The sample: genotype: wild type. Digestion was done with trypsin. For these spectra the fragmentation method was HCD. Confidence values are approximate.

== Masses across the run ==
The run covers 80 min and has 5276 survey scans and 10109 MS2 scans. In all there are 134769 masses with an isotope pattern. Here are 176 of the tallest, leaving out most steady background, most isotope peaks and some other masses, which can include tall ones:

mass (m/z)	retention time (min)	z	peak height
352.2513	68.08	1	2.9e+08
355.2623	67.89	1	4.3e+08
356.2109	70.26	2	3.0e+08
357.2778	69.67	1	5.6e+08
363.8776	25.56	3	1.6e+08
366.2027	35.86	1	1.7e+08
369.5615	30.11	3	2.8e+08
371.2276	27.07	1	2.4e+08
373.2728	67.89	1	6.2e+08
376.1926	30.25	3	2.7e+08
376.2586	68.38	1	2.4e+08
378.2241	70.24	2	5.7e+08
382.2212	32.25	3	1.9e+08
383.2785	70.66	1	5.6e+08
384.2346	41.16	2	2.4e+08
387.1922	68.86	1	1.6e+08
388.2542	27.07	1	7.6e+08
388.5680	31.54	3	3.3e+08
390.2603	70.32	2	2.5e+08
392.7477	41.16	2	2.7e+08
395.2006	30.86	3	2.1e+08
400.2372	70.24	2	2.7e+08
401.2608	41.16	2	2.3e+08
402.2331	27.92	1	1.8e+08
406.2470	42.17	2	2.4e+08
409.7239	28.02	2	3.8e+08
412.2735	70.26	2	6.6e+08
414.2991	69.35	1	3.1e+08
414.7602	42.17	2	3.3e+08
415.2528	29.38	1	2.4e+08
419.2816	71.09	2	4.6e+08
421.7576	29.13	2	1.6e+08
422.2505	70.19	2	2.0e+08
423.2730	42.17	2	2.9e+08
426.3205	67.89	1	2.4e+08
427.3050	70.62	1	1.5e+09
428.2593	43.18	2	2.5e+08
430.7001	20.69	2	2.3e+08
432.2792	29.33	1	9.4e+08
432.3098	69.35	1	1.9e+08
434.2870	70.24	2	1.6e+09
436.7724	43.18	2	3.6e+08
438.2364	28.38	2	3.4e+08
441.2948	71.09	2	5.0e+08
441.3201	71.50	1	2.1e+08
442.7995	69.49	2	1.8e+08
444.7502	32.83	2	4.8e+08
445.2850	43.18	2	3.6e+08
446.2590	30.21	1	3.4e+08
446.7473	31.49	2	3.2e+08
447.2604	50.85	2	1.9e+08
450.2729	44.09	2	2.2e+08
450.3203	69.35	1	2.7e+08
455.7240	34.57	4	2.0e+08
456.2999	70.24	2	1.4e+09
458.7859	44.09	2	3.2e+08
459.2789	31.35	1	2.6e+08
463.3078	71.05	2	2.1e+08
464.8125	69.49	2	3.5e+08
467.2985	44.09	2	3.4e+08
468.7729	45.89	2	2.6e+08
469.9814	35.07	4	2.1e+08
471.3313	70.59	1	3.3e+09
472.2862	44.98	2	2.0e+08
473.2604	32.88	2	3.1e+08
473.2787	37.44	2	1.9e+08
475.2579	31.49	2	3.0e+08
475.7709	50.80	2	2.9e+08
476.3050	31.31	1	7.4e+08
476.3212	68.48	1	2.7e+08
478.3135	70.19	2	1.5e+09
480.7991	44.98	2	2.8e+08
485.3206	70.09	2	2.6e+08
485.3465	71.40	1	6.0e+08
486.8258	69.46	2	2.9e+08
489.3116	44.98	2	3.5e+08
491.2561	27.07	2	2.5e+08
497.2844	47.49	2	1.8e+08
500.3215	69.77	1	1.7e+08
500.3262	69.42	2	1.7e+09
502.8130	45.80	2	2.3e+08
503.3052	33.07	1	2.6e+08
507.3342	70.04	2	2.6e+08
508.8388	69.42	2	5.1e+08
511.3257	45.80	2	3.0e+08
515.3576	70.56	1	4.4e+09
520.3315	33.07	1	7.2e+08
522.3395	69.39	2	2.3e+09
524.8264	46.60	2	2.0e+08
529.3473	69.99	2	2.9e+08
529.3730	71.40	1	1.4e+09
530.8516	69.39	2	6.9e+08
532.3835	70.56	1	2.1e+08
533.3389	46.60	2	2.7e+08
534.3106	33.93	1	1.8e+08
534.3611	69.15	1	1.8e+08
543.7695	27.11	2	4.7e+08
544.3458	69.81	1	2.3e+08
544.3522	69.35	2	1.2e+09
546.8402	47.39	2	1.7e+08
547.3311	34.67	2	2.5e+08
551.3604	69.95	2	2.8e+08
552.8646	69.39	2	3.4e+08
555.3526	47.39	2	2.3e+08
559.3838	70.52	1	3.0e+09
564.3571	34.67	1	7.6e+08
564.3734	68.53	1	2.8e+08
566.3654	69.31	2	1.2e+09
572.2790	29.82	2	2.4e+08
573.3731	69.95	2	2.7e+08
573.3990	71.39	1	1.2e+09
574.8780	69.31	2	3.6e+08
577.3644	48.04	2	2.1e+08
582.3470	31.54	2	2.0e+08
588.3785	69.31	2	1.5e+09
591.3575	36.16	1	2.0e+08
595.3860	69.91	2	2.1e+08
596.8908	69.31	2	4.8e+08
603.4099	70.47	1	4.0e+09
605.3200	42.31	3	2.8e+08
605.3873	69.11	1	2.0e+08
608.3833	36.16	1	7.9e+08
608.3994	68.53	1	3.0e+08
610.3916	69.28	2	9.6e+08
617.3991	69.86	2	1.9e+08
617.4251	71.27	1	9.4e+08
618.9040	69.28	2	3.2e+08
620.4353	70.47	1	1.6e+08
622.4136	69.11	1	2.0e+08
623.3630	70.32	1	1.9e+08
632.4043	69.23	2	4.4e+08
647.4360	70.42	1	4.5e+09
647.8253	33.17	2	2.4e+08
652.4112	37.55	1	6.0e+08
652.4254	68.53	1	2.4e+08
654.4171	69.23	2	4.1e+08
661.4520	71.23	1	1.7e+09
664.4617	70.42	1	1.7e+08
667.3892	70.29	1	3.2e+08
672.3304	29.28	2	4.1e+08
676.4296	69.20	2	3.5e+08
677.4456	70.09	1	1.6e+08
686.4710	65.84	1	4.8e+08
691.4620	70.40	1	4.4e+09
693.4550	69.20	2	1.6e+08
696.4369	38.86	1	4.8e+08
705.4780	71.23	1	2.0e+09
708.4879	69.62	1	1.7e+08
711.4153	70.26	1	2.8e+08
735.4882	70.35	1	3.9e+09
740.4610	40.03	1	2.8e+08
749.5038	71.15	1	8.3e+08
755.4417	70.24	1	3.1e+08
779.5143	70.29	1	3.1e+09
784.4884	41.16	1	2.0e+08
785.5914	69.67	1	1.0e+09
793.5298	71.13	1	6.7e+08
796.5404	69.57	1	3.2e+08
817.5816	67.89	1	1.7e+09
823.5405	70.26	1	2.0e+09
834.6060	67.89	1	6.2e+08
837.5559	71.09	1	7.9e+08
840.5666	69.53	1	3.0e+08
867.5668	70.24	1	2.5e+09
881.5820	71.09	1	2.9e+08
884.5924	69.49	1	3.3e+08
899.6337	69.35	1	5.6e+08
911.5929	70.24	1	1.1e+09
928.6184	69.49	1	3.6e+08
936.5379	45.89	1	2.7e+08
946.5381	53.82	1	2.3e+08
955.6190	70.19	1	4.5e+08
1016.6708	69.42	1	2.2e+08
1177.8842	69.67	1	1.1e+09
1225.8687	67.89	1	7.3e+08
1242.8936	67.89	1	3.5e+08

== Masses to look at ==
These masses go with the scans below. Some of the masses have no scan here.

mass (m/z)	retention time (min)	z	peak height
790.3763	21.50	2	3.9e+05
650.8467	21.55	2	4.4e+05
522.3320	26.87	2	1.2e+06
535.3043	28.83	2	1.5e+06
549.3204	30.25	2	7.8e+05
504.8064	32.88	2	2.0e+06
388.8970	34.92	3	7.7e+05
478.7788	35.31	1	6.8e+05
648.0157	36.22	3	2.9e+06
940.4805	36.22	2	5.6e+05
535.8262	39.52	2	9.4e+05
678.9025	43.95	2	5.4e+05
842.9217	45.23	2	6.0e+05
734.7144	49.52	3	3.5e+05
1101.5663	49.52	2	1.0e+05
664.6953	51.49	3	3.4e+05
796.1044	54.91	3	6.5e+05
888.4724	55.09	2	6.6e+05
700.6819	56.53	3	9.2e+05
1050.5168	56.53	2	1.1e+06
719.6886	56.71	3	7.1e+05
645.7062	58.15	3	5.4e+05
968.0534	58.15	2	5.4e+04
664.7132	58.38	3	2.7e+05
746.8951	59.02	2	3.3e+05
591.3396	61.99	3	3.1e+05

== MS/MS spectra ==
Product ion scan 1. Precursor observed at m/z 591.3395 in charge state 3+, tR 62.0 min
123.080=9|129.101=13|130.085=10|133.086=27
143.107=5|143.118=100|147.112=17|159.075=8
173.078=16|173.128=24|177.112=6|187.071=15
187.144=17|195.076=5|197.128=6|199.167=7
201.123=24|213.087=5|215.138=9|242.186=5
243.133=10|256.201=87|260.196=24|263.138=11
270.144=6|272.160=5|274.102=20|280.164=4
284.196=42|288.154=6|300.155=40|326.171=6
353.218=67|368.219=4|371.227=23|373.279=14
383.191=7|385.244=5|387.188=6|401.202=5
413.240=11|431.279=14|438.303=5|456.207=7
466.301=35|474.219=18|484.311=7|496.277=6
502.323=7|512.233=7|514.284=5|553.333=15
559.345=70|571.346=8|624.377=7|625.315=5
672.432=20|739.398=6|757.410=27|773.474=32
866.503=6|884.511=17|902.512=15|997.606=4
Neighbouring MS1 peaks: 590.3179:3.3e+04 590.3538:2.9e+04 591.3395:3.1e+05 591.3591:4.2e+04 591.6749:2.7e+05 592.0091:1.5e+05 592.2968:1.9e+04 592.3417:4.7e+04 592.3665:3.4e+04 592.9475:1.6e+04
Annotation:
147.11 y1 +K
260.20 y2 +L
373.28 y3 +I
187.14 y3²⁺
502.32 y4 +E
559.35 y5 +G
672.43 y6 +I
773.47 y7 +T
902.51 y8 +E
284.20 b2 +(cam)-IL
371.23 b3 +S
484.31 b4 +I
571.35 b5 +S
757.41 b7 +AD
129.10 y1-H2O
130.09 y1-NH3
242.19 y2-H2O
884.51 y8-H2O
353.22 b3-H2O
466.30 b4-H2O
553.33 b5-H2O
624.38 b6-H2O
739.40 b7-H2O
143.12 a1
256.20 a2
159.08 internal SA
173.13 internal LS-CO
187.07 internal AD
197.13 internal TI-H2O
201.12 internal LS
215.14 internal TI
243.13 internal IE
270.14 internal SIS-H2O
272.16 internal ISA
274.10 internal SAD
288.15 internal SIS
300.16 internal ADI
387.19 internal ISAD
401.20 internal ETIG
413.24 internal IGEI
Candidate peptides: {"(cam)-ILSISADIETIGEILK": 0.70, "something unlisted": 0.30}

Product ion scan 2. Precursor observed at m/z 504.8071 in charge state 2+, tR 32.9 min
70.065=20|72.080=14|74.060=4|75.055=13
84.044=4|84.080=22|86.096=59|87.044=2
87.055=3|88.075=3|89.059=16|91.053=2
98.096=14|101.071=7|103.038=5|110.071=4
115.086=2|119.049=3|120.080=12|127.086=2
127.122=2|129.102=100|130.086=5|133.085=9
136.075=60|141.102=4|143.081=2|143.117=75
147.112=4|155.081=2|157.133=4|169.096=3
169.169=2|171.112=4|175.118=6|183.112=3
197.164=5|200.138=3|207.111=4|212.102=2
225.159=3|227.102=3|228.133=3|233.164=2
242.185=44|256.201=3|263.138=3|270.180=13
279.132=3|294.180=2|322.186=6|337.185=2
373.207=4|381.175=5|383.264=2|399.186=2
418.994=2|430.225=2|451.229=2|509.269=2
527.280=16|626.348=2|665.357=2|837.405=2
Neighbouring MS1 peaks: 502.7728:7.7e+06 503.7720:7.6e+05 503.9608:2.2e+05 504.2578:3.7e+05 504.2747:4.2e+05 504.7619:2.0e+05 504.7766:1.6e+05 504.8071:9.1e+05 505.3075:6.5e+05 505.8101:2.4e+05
Annotation:
147.11 y1 +K
373.21 y3 +PE
430.23 y4 +G
527.28 y5 +P
626.35 y6 +V
270.18 b2 +(cam)-VL
383.26 b3 +L
130.09 y1-NH3
509.27 y5-H2O
129.10 a1
242.19 a2
127.09 internal PG-CO
155.08 internal PG
227.10 internal PE
381.18 internal PGPE
70.07 imm. P
72.08 imm. V
84.04 imm. E-H2O
84.08 imm. K-NH3
86.10 imm. L/I
Candidate peptides: {"(cam)-VLLVPGPEK": 0.70, "something unlisted": 0.30}

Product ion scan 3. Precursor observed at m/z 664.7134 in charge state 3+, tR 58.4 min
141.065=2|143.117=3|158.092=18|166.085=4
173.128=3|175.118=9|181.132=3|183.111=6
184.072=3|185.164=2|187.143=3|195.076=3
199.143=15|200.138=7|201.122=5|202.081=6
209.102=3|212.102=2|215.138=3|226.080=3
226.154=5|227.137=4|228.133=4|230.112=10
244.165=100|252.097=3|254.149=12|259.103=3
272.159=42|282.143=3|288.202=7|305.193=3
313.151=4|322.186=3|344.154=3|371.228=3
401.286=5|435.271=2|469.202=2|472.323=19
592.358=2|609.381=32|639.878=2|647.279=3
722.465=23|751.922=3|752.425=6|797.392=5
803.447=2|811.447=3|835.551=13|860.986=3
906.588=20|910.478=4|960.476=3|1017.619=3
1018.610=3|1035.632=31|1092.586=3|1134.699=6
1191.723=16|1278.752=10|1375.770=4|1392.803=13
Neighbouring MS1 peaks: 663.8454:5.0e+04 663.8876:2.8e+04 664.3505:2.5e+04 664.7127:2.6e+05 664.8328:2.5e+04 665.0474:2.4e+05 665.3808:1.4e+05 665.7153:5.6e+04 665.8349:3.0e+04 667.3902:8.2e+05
Annotation:
175.12 y1 +R
288.20 y2 +L
401.29 y3 +I
472.32 y4 +A
609.38 y5 +H
305.19 y5²⁺
722.47 y6 +I
835.55 y7 +L
906.59 y8 +A
1035.63 y9 +E
1134.70 y10 +V
1191.72 y11 +G
1278.75 y12 +S
639.88 y12²⁺
1392.80 y13 +N
811.45 y15²⁺ +TQ
860.99 y16²⁺ +V
272.16 b2 +(cam)-TL
371.23 b3 +V
158.09 y1-NH3
592.36 y5-NH3
1017.62 y9-H2O
1018.61 y9-NH3
1375.77 y13-NH3
751.92 y14-H2O²⁺
254.15 b2-H2O
244.17 a2
173.13 internal VT-CO
183.11 internal VT-H2O
184.07 internal NS-H2O
201.12 internal VT
202.08 internal NS
209.10 internal HA
212.10 internal TQ-H2O
230.11 internal TQ
259.10 internal NSG
322.19 internal IHA
344.15 internal TQN
435.27 internal ALIH
Candidate peptides: {"(cam)-TLVTQNSGVEALIHAILR": 0.75, "something unlisted": 0.25}

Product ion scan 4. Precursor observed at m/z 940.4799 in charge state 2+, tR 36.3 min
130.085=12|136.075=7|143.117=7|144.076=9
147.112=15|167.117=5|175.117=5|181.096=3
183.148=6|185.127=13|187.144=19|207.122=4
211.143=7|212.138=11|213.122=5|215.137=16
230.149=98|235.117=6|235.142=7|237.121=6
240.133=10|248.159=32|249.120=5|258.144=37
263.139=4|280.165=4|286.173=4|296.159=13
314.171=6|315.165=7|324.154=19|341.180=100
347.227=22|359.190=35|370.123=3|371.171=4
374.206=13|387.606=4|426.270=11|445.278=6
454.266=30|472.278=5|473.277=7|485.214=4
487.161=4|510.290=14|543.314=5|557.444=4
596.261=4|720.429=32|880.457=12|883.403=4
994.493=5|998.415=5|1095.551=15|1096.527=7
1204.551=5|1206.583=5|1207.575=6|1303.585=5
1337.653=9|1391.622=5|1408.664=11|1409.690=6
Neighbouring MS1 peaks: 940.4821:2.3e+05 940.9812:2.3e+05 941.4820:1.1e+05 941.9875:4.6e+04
Annotation:
147.11 y1 +K
248.16 y2 +T
347.23 y3 +V
510.29 y4 +Y
720.43 y6 +PL
880.46 y7 +C(cam)
994.49 y8 +N
1095.55 y9 +T
1337.65 y11 +NQ
1408.66 y12 +A
258.14 b2 +(cam)-SI
359.19 b3 +T
472.28 b4 +I
543.31 b5 +A
130.09 y1-NH3
1206.58 y10-NH3
240.13 b2-H2O
341.18 b3-H2O
454.27 b4-H2O
230.15 a2
183.15 internal PL-CO
185.13 internal IA
187.14 internal IT-CO
211.14 internal PL
215.14 internal IT
235.14 internal YV-CO
263.14 internal YV
286.17 internal TIA
371.17 internal C(cam)PL
374.21 internal PLY
473.28 internal PLYV
485.21 internal NC(cam)PL
136.08 imm. Y
Candidate peptides: {"(cam)-SITIANQTNC(cam)PLYVTK": 0.75, "something unlisted": 0.25}

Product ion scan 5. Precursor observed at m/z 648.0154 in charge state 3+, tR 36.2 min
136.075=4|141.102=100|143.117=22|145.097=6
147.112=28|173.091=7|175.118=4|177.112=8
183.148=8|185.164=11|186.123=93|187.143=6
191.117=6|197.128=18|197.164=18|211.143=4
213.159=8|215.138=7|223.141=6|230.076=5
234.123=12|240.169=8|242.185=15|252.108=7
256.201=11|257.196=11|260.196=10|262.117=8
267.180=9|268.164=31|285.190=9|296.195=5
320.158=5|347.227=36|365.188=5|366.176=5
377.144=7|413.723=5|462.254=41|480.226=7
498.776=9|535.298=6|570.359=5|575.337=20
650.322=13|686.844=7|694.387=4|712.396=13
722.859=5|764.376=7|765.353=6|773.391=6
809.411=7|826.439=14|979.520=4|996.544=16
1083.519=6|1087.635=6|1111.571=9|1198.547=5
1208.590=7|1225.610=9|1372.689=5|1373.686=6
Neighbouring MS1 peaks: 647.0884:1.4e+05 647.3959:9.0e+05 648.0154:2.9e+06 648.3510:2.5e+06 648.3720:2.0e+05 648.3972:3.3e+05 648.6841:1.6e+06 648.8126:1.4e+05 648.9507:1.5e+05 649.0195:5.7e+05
Annotation:
147.11 y1 +K
260.20 y2 +L
347.23 y3 +S
462.25 y4 +D
575.34 y5 +L
712.40 y6 +H
826.44 y7 +N
413.72 y7²⁺
996.54 y9 +GL
498.78 y9²⁺
1111.57 y10 +D
1225.61 y11 +N
1372.69 y12 +F
686.84 y12²⁺
186.12 b1 +(cam)-K
285.19 b2 +V
570.36 b5 +ITA
242.19 y2-H2O
694.39 y6-H2O
809.41 y7-NH3
979.52 y9-NH3
1208.59 y11-NH3
764.38 y14-NH3²⁺
267.18 b2-H2O
268.16 b2-NH3
257.20 a2
145.10 internal TA-CO
173.09 internal TA
185.16 internal VI-CO
187.14 internal IT-CO
197.13 internal IT-H2O
213.16 internal VI
215.14 internal IT
230.08 internal ND
234.12 internal FN-CO
252.11 internal NH
262.12 internal FN
320.16 internal TAF
366.18 internal HLD
377.14 internal FND
1373.69 y12 13C
Candidate peptides: {"(cam)-KVITAFNDGLNHLDSLK": 0.90}

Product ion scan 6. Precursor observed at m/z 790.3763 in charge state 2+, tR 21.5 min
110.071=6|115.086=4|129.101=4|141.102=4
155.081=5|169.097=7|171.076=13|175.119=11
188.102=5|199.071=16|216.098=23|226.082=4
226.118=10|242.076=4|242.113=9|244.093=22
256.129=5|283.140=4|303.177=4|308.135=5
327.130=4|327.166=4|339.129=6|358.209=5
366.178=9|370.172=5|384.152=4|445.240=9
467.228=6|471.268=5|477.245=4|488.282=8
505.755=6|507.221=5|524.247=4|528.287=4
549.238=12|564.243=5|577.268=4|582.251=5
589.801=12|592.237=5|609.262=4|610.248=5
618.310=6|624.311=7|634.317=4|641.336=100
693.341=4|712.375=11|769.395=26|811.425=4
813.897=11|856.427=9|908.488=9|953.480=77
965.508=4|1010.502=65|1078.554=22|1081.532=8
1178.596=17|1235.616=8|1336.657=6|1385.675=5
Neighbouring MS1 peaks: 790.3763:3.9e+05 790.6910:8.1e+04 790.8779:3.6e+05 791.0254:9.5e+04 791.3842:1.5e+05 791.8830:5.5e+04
Annotation:
175.12 y1 +R
641.34 y7
712.38 y8 +A
769.40 y9 +G
856.43 y10 +S
953.48 y11 +P
477.25 y11²⁺
1010.50 y12 +G
505.76 y12²⁺
1081.53 y13 +A
1178.60 y14 +P
589.80 y14²⁺
1235.62 y15 +G
618.31 y15²⁺
1336.66 y16 +T
244.09 b2 +(cam)-GE
624.31 y7-NH3
226.08 b2-H2O
327.13 b3-H2O
384.15 b4-H2O
609.26 b7-H2O
216.10 a2
141.10 internal PA-CO
155.08 internal GP
169.10 internal PA
226.12 internal GPA
242.11 internal GPS
256.13 internal TGP
283.14 internal GPAG
327.17 internal TGPA
467.23 internal PAGPSG
Candidate peptides: {"(cam)-GETGPAGPSGAPGPAGSR": 0.40, "GE(cam)TGPAGPSGAPGPAGSR": 0.15, "something unlisted": 0.45}

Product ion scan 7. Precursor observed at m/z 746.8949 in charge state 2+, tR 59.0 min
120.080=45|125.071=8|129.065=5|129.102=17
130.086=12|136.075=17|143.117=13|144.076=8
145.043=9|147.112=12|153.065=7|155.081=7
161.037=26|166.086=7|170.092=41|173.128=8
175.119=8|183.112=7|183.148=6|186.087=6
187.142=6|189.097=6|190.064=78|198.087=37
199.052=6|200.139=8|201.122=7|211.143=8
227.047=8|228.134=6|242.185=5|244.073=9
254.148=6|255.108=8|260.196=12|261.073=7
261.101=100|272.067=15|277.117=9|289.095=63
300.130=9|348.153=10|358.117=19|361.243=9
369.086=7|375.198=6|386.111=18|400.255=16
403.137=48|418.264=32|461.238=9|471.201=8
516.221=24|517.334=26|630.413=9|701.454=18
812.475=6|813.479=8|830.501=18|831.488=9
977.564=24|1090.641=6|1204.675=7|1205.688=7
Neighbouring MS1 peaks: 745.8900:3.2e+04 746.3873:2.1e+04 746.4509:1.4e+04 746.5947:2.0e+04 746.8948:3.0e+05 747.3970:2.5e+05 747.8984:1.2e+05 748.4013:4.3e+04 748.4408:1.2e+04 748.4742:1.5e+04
Annotation:
147.11 y1 +K
260.20 y2 +L
361.24 y3 +T
418.26 y4 +G
517.33 y5 +V
630.41 y6 +L
701.45 y7 +A
830.50 y8 +E
977.56 y9 +F
1090.64 y10 +L
289.10 b2 +(cam)-C(cam)A
403.14 b3 +N
516.22 b4 +L
129.10 y1-H2O
130.09 y1-NH3
242.19 y2-H2O
400.26 y4-H2O
386.11 b3-NH3
190.06 a1
261.10 a2
186.09 internal AN
200.14 internal NL-CO
228.13 internal NL
277.12 internal FE
348.15 internal FEA
461.24 internal LFEA
120.08 imm. F
Candidate peptides: {"(cam)-C(cam)ANLFEALVGTLK": 0.60, "something unlisted": 0.40}

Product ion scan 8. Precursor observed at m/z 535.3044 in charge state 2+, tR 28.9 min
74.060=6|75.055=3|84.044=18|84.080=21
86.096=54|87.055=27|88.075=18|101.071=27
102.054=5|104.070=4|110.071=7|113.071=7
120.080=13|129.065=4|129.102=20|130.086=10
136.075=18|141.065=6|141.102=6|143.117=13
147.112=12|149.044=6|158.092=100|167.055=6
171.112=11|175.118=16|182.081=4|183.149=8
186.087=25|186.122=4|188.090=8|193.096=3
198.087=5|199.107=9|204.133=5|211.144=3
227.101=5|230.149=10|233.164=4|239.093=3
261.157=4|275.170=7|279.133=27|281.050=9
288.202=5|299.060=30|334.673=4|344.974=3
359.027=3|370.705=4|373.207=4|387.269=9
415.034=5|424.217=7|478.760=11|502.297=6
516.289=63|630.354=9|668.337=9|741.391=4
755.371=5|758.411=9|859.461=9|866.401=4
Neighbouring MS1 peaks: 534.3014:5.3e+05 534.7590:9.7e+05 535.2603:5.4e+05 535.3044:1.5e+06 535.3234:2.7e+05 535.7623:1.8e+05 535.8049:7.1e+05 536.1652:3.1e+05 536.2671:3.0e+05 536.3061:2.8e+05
Annotation:
175.12 y1 +R
288.20 y2 +L
387.27 y3 +V
502.30 y4 +D
630.35 y5 +Q
758.41 y6 +Q
859.46 y7 +T
478.76 y8²⁺ +P
211.14 b2 +IP
158.09 y1-NH3
741.39 y6-NH3
370.71 y6-H2O²⁺
183.15 a2
74.06 imm. T
84.04 imm. Q-NH3
86.10 imm. L/I
101.07 imm. Q
Candidate peptides: {"IPTQQDVLR": 0.98}

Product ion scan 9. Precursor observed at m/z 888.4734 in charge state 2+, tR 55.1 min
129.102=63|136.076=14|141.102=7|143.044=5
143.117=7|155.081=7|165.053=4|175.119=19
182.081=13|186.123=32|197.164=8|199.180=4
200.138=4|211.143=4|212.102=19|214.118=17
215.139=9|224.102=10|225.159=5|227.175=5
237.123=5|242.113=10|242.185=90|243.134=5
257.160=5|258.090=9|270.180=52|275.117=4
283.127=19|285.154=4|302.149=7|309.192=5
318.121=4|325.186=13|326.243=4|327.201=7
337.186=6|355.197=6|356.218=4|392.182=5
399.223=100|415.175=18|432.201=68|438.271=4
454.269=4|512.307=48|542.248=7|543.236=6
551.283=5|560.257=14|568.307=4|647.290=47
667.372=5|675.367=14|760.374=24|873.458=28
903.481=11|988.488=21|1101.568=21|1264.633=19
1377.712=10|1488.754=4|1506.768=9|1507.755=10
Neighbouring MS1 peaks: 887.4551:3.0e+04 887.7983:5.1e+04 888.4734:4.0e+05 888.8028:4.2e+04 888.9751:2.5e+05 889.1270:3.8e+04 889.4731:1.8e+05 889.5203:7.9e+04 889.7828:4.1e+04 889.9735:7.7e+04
Annotation:
175.12 y1 +R
432.20 y3 +PC(cam)
560.26 y4 +Q
647.29 y5 +S
760.37 y6 +L
873.46 y7 +L
988.49 y8 +D
1101.57 y9 +L
551.28 y9²⁺
1264.63 y10 +Y
1377.71 y11 +L
1506.77 y12 +E
270.18 b2 +(cam)-VL
399.22 b3 +E
512.31 b4 +L
675.37 b5 +Y
903.48 b7 +LD
318.12 y2-NH3
415.18 y3-NH3
542.25 y4-H2O
543.24 y4-NH3
1488.75 y12-H2O
129.10 a1
242.19 a2
199.18 internal LL-CO
215.14 internal LE-CO
227.18 internal LL
243.13 internal LE
258.09 internal PC(cam)
356.22 internal LEL
392.18 internal YLD
136.08 imm. Y
Candidate peptides: {"(cam)-VLELYLDLLSQPC(cam)R": 0.70, "something unlisted": 0.30}

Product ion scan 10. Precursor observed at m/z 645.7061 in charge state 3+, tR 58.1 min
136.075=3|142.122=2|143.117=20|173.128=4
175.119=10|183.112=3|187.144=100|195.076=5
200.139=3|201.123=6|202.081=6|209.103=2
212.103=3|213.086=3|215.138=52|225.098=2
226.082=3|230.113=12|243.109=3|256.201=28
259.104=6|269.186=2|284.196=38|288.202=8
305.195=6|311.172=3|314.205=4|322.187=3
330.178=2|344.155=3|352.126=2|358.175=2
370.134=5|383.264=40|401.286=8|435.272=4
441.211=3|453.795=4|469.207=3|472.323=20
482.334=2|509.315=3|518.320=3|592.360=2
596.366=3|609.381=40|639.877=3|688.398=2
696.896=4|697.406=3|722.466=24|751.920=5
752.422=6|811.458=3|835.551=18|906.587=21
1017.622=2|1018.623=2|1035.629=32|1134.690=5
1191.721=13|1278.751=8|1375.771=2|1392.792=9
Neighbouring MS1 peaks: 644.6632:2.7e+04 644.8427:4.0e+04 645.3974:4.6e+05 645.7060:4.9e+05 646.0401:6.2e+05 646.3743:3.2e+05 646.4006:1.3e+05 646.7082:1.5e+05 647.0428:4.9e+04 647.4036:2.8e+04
Annotation:
175.12 y1 +R
288.20 y2 +L
401.29 y3 +I
472.32 y4 +A
609.38 y5 +H
305.20 y5²⁺
722.47 y6 +I
835.55 y7 +L
906.59 y8 +A
453.80 y8²⁺
1035.63 y9 +E
518.32 y9²⁺
1134.69 y10 +V
1191.72 y11 +G
596.37 y11²⁺
1278.75 y12 +S
639.88 y12²⁺
1392.79 y13 +N
696.90 y13²⁺
811.46 y15²⁺ +TQ
215.14 b2 +TL
314.21 b3 +V
592.36 y5-NH3
1017.62 y9-H2O
509.32 y9-H2O²⁺
1375.77 y13-NH3
751.92 y14-H2O²⁺
752.42 y14-NH3²⁺
187.14 a2
173.13 internal VT-CO
183.11 internal VT-H2O
201.12 internal VT
202.08 internal NS
209.10 internal HA
212.10 internal TQ-H2O
230.11 internal TQ
243.11 internal QN
259.10 internal NSG
322.19 internal IHA
344.16 internal TQN
435.27 internal ALIH
1018.62 y9-H2O 13C
Candidate peptides: {"TLVTQNSGVEALIHAILR": 0.99}

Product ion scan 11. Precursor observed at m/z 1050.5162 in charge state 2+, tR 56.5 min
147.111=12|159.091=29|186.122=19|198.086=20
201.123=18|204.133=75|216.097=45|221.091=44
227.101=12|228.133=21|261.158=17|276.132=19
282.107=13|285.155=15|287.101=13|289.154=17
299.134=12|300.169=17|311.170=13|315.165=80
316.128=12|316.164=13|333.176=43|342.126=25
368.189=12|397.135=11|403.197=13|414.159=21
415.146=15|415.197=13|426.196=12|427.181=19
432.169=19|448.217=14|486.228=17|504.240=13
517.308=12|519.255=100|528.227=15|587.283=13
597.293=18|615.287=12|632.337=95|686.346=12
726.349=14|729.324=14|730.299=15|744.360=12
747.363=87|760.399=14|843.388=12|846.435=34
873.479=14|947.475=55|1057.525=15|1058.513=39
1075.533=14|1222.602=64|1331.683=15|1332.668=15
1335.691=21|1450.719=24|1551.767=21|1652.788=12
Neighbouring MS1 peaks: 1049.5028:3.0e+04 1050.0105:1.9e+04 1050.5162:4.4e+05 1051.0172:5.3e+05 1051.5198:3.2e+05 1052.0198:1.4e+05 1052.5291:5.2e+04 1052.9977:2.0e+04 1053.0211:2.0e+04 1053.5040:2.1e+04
Annotation:
147.11 y1 +K
204.13 y2 +G
333.18 y3 +E
519.26 y4 +W
632.34 y5 +L
747.36 y6 +D
846.44 y7 +V
947.48 y8 +T
1075.53 y9 +Q
1222.60 y10 +F
1335.69 y11 +I
1450.72 y12 +D
1551.77 y13 +T
1652.79 y14 +T
221.09 b2 +YG
448.22 b4 +IN
186.12 y2-H2O
315.17 y3-H2O
1057.53 y9-H2O
1058.51 y9-NH3
316.16 b3-H2O
198.09 internal NT-H2O
201.12 internal TV
216.10 internal NT
228.13 internal IN
261.16 internal IF
276.13 internal FQ
285.16 internal GIN
300.17 internal LW
316.13 internal WE
415.20 internal DLW
432.17 internal NTTD
504.24 internal DIFQ
159.09 imm. W
Candidate peptides: {"YGINTTDIFQTVDLWEGK": 0.99}

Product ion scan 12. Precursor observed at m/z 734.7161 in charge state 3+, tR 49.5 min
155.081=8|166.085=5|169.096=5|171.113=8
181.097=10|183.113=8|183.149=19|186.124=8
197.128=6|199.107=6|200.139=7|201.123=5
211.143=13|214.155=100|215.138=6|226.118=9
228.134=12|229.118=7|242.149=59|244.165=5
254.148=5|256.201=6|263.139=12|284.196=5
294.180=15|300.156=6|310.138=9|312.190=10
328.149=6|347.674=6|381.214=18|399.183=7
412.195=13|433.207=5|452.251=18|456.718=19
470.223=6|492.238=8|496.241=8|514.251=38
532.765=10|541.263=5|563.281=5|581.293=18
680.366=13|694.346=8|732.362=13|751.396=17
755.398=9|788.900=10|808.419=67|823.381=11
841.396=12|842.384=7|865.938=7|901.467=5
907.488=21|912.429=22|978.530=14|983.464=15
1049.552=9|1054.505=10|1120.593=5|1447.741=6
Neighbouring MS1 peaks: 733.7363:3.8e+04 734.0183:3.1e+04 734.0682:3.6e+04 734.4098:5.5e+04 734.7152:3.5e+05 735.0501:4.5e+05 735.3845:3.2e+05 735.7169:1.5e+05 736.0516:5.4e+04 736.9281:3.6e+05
Annotation:
294.18 y2 +FK
381.21 y3 +S
452.25 y4 +A
581.29 y5 +E
680.37 y6 +V
751.40 y7 +A
808.42 y8 +G
907.49 y9 +V
978.53 y10 +A
1049.55 y11 +A
1120.59 y12 +A
1447.74 y15 +PTE
171.11 b1 +(cam)-L
242.15 b2 +A
755.40 b7
563.28 y5-H2O
214.16 a2
169.10 internal AP
181.10 internal PT-H2O
183.15 internal PI-CO
197.13 internal IT-H2O
199.11 internal PT
201.12 internal VE-CO
211.14 internal PI
215.14 internal IT
228.13 internal AVG
229.12 internal VE
300.16 internal AVE
310.14 internal PTE-H2O
312.19 internal PIT
328.15 internal PTE
470.22 internal PTEAA
514.25 internal PITSD
541.26 internal PTEAAA
Candidate peptides: {"(cam)-LAPITSDPTEAAAVGAVEASFK": 0.90}

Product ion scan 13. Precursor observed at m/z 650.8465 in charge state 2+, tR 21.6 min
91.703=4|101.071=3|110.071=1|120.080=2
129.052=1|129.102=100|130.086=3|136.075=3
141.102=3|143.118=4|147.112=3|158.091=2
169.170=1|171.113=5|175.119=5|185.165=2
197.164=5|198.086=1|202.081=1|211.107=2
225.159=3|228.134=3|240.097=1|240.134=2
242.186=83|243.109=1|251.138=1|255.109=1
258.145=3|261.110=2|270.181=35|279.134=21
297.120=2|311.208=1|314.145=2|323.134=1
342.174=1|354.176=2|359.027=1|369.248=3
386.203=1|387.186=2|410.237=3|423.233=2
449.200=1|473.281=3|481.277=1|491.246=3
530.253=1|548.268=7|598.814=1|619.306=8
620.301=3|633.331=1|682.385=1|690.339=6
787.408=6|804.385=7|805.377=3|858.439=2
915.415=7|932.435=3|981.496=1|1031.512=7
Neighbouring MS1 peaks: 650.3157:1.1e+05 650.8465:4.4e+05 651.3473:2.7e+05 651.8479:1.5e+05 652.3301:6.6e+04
Annotation:
147.11 y1 +K
491.25 y4 +SQE
548.27 y5 +G
619.31 y6 +A
690.34 y7 +A
804.39 y8 +N
932.44 y9 +Q
1031.51 y10 +V
270.18 b2 +(cam)-VL
369.25 b3 +V
682.39 b6 +QNA
130.09 y1-NH3
258.15 y2-H2O
386.20 y3-H2O
387.19 y3-NH3
530.25 y5-H2O
915.42 y9-NH3
129.10 a1
242.19 a2
228.13 internal VQ
243.11 internal QN
314.15 internal QNA
342.17 internal VQN
101.07 imm. Q
Candidate peptides: {"(cam)-VLVQNAAGSQEK": 0.70, "something unlisted": 0.30}

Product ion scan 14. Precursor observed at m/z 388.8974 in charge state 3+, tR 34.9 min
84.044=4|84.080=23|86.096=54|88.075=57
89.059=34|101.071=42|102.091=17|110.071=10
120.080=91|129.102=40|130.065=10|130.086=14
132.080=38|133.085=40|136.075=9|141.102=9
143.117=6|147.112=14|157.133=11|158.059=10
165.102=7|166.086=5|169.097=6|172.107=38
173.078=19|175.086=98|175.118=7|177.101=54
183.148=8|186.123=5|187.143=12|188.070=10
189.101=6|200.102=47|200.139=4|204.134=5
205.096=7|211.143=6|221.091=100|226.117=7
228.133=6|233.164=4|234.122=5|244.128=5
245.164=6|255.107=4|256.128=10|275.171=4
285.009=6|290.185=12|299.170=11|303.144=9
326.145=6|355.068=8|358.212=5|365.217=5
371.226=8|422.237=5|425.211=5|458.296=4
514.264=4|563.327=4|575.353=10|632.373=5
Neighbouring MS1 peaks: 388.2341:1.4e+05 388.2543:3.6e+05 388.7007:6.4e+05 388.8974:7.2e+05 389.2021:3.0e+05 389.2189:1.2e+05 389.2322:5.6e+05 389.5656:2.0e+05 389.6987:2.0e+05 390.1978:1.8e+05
Annotation: nothing assigned
Candidate peptides: not identified

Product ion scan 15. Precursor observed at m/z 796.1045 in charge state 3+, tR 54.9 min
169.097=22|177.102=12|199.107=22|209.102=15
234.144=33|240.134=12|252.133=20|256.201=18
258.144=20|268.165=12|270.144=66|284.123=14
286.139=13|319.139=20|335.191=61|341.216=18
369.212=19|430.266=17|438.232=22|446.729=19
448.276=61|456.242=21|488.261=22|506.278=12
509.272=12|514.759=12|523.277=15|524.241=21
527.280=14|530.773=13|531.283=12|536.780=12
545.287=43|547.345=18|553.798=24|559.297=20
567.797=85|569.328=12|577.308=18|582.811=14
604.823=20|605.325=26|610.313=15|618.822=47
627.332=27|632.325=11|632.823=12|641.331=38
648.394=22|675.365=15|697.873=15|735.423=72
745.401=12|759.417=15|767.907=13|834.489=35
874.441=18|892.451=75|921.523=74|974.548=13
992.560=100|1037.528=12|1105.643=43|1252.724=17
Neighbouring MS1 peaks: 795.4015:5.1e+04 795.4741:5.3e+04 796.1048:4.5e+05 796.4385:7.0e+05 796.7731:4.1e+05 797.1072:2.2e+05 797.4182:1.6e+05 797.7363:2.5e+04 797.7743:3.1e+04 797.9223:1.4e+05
Annotation: nothing assigned
Candidate peptides: no reliable match

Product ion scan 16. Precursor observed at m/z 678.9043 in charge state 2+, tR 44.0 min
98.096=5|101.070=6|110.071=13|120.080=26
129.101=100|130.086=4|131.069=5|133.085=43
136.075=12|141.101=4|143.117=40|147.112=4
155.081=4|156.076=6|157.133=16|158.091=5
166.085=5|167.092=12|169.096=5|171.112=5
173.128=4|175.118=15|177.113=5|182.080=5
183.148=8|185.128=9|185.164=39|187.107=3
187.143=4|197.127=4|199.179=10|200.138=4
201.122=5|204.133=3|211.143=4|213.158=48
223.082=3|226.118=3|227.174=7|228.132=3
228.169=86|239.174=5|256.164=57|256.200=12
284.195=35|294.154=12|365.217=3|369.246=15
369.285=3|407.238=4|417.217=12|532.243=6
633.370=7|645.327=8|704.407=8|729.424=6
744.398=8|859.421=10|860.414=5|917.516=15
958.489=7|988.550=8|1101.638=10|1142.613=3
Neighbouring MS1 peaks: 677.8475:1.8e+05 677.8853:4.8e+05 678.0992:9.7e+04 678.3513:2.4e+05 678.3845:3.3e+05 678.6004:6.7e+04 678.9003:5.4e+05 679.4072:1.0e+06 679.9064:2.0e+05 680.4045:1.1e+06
Annotation:
175.12 y1 +R
633.37 y5
704.41 y6 +A
917.52 y9 +GGV
988.55 y10 +A
1101.64 y11 +L
256.16 b2 +(cam)-VV
369.25 b3 +L
158.09 y1-NH3
129.10 a1
228.17 a2
141.10 internal AP-CO
143.12 internal VA-CO
157.13 internal LA-CO
169.10 internal AP
171.11 internal VA
185.13 internal LA
185.16 internal VL-CO
213.16 internal VL
228.13 internal GVA
284.20 internal VLA
120.08 imm. F
Candidate peptides: {"(cam)-VVLAGGVAPTLFR": 0.60, "something unlisted": 0.40}

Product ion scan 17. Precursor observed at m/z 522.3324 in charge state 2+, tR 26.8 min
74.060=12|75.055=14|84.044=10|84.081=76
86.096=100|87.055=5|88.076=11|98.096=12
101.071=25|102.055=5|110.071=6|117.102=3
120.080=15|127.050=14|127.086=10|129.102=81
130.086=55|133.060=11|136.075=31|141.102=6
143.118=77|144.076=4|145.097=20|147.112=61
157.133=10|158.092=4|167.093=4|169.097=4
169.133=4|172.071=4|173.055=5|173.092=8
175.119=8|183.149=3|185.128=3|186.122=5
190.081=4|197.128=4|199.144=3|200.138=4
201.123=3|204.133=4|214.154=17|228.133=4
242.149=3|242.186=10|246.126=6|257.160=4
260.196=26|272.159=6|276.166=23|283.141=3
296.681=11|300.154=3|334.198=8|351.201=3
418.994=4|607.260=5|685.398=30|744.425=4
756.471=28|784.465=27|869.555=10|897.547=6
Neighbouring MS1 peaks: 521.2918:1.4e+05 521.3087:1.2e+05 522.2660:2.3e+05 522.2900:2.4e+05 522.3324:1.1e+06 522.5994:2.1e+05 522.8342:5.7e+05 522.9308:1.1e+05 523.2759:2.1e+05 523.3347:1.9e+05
Annotation: nothing assigned
Candidate peptides: none found

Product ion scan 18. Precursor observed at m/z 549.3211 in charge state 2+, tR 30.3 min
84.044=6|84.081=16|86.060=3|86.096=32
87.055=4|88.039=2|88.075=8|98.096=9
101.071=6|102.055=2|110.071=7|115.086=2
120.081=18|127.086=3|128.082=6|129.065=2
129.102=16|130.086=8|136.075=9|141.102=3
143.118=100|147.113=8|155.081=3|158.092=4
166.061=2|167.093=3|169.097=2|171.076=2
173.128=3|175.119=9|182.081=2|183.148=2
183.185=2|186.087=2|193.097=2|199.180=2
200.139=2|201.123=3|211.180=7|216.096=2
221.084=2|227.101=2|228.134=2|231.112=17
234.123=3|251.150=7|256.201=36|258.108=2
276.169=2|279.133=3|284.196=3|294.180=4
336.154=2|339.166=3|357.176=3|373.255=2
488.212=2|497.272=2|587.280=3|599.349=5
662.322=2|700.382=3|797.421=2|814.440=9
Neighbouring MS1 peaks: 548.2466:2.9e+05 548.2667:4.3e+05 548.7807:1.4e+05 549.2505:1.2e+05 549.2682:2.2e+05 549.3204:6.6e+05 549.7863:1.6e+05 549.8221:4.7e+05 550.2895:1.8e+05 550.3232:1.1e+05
Annotation: nothing assigned
Candidate peptides: none found

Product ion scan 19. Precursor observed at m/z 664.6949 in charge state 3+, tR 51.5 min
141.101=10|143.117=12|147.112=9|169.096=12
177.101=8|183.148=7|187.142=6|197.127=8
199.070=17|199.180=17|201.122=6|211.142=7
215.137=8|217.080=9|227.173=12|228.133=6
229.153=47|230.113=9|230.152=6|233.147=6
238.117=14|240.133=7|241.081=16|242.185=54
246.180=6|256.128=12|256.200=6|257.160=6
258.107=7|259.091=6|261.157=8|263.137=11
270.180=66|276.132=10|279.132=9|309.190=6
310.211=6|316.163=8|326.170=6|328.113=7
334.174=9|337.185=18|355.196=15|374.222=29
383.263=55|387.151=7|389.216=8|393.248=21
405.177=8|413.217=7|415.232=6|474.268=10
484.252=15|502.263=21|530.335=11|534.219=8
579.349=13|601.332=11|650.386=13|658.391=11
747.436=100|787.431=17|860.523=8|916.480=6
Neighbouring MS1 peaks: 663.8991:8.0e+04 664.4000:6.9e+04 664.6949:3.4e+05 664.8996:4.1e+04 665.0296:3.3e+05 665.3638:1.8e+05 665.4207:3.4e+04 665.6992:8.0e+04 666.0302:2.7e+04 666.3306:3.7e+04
Annotation:
147.11 y1 +K
246.18 y2 +V
393.25 y3 +F
197.13 y3²⁺
579.35 y5 +SV
650.39 y6 +A
747.44 y7 +P
374.22 y7²⁺
860.52 y8 +I
270.18 b2 +(cam)-VL
383.26 b3 +I
530.34 b4 +F
658.39 b5 +Q
787.43 b6 +E
916.48 b7 +E
229.15 y2-NH3
242.19 a2
141.10 internal PA-CO
169.10 internal PA
183.15 internal IP-CO
199.07 internal ES-H2O
199.18 internal LI-CO
211.14 internal IP
217.08 internal ES
227.17 internal LI
230.11 internal QE-CO
238.12 internal PAS-H2O
241.08 internal EE-H2O
256.13 internal PAS
258.11 internal QE
259.09 internal EE
261.16 internal IF
276.13 internal FQ
316.16 internal SVF-H2O
334.17 internal SVF
355.20 internal PASV
387.15 internal QEE
389.22 internal IFQ
405.18 internal FQE
502.26 internal PASVF
534.22 internal FQEE
601.33 internal PASVFV
Candidate peptides: {"(cam)-VLIFQEESEIPASVFVK": 0.75, "something unlisted": 0.25}

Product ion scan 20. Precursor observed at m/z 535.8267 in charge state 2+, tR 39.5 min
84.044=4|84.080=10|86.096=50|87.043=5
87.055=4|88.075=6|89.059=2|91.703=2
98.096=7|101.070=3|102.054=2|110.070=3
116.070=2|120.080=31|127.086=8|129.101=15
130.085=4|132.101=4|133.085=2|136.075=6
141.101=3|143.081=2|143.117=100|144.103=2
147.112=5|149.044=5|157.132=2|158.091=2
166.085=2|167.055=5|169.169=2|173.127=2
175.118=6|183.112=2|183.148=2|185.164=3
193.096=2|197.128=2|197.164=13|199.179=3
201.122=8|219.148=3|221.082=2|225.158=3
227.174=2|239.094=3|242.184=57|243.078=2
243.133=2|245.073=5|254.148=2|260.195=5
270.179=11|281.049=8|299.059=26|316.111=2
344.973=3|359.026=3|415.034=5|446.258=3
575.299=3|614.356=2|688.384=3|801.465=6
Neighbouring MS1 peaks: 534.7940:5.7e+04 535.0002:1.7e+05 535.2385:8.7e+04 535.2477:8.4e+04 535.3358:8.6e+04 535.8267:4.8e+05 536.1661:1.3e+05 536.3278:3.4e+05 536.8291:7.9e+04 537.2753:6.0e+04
Annotation:
147.11 y1 +K
260.20 y2 +L
446.26 y4 +GE
575.30 y5 +E
688.38 y6 +L
801.47 y7 +I
270.18 b2 +(cam)-LV
129.10 y1-H2O
130.09 y1-NH3
143.12 a1
242.18 a2
199.18 internal IL-CO
227.17 internal IL
243.13 internal LE
316.11 internal EGE
84.04 imm. E-H2O
84.08 imm. K-NH3
86.10 imm. L/I
102.05 imm. E
Candidate peptides: {"(cam)-LVILEGELK": 0.75, "something unlisted": 0.25}

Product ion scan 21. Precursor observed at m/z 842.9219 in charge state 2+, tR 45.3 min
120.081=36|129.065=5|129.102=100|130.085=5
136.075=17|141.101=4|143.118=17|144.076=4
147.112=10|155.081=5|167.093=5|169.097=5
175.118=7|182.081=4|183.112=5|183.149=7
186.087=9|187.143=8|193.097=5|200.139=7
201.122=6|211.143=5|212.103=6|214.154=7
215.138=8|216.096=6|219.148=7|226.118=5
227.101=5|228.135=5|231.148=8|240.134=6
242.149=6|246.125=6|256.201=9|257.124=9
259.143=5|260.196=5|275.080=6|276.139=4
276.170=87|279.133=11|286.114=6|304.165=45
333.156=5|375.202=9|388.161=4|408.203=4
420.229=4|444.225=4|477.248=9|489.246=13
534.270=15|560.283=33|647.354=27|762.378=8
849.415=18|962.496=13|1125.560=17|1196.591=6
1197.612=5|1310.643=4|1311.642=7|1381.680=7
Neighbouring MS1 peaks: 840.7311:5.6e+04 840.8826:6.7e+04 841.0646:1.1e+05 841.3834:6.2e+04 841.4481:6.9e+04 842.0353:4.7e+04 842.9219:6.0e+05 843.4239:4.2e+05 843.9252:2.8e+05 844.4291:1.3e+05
Annotation:
147.11 y1 +K
260.20 y2 +I
420.23 y3 +C(cam)
477.25 y4 +G
534.27 y5 +G
647.35 y6 +L
762.38 y7 +D
849.42 y8 +S
962.50 y9 +L
1125.56 y10 +Y
1196.59 y11 +A
1310.64 y12 +N
1381.68 y13 +A
304.17 b2 +(cam)-VF
375.20 b3 +A
489.25 b4 +N
560.28 b5 +A
130.09 y1-NH3
129.10 a1
276.17 a2
183.11 internal LS-H2O
186.09 internal AN
201.12 internal LS
228.14 internal LGG
257.12 internal ANA
275.08 internal GGC(cam)
333.16 internal FAN
388.16 internal LGGC(cam)
120.08 imm. F
136.08 imm. Y
1311.64 y12 13C
Candidate peptides: {"(cam)-VFANAYLSDLGGC(cam)IK": 0.70, "something unlisted": 0.30}

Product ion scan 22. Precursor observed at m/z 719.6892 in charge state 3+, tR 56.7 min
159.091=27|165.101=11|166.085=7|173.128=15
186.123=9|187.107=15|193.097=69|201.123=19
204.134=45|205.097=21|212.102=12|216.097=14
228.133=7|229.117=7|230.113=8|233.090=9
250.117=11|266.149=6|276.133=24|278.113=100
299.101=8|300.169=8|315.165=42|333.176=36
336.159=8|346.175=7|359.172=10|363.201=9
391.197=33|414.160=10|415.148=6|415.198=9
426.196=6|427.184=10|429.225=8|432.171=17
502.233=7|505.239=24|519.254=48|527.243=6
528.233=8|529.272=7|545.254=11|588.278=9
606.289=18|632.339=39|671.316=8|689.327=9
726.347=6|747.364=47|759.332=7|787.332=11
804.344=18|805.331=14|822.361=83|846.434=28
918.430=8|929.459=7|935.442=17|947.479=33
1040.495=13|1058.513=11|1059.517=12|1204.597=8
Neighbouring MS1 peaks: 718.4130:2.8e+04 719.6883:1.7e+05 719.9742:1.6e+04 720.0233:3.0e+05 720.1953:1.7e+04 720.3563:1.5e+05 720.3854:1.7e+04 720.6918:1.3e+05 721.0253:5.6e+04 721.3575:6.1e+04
Relative to scan 11, this peptide measures about 57.03 Da heavier. Recurring here: that scan's y2, y3, y4, y5, y6, y7 and y8. Moved by the same mass: that scan's b2 to 278.11, b4 to 505.24.
Annotation:
204.13 y2 +GK
333.18 y3 +E
519.25 y4 +W
632.34 y5 +L
747.36 y6 +D
846.43 y7 +V
947.48 y8 +T
278.11 b2 +(cam)-YG
391.20 b3 +I
505.24 b4 +N
606.29 b5 +T
822.36 b7 +TD
935.44 b8 +I
186.12 y2-H2O
187.11 y2-NH3
315.17 y3-H2O
502.23 y4-NH3
1058.51 y9-NH3
529.27 y9-H2O²⁺
1204.60 y10-H2O
588.28 b5-H2O
689.33 b6-H2O
804.34 b7-H2O
805.33 b7-NH3
193.10 a1
250.12 a2
363.20 a3
173.13 internal TV-CO
201.12 internal TV
212.10 internal QT-H2O
216.10 internal NT
228.13 internal IN
229.12 internal DI
230.11 internal QT
276.13 internal FQ
300.17 internal LW
415.20 internal DLW
432.17 internal NTTD
159.09 imm. W
1059.52 y9-NH3 13C
Candidate peptides: {"(cam)-YGINTTDIFQTVDLWEGK": 0.70, "something unlisted": 0.30}

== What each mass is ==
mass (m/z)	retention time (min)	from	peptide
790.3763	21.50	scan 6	(cam)-GETGPAGPSGAPGPAGSR (only a guess)
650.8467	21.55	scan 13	(cam)-VLVQNAAGSQEK (uncertain)
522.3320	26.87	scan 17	no label
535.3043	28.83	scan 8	IPTQQDVLR
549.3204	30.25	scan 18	no label
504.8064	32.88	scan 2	(cam)-VLLVPGPEK (uncertain)
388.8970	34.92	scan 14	no label
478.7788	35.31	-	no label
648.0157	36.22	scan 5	(cam)-KVITAFNDGLNHLDSLK
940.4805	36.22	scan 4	(cam)-SITIANQTNC(cam)PLYVTK (uncertain)
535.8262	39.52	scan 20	(cam)-LVILEGELK (uncertain)
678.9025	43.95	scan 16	(cam)-VVLAGGVAPTLFR (uncertain)
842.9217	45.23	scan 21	(cam)-VFANAYLSDLGGC(cam)IK (uncertain)
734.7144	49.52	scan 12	(cam)-LAPITSDPTEAAAVGAVEASFK
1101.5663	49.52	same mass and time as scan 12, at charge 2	(cam)-LAPITSDPTEAAAVGAVEASFK
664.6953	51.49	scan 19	(cam)-VLIFQEESEIPASVFVK (uncertain)
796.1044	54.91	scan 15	no label
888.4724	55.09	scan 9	(cam)-VLELYLDLLSQPC(cam)R (uncertain)
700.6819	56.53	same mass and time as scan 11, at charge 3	YGINTTDIFQTVDLWEGK
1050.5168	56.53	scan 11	YGINTTDIFQTVDLWEGK
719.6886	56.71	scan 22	(cam)-YGINTTDIFQTVDLWEGK (uncertain)
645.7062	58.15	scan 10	TLVTQNSGVEALIHAILR
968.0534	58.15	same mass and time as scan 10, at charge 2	TLVTQNSGVEALIHAILR
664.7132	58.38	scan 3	(cam)-TLVTQNSGVEALIHAILR (uncertain)
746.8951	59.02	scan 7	(cam)-C(cam)ANLFEALVGTLK (uncertain)
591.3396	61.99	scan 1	(cam)-ILSISADIETIGEILK (uncertain)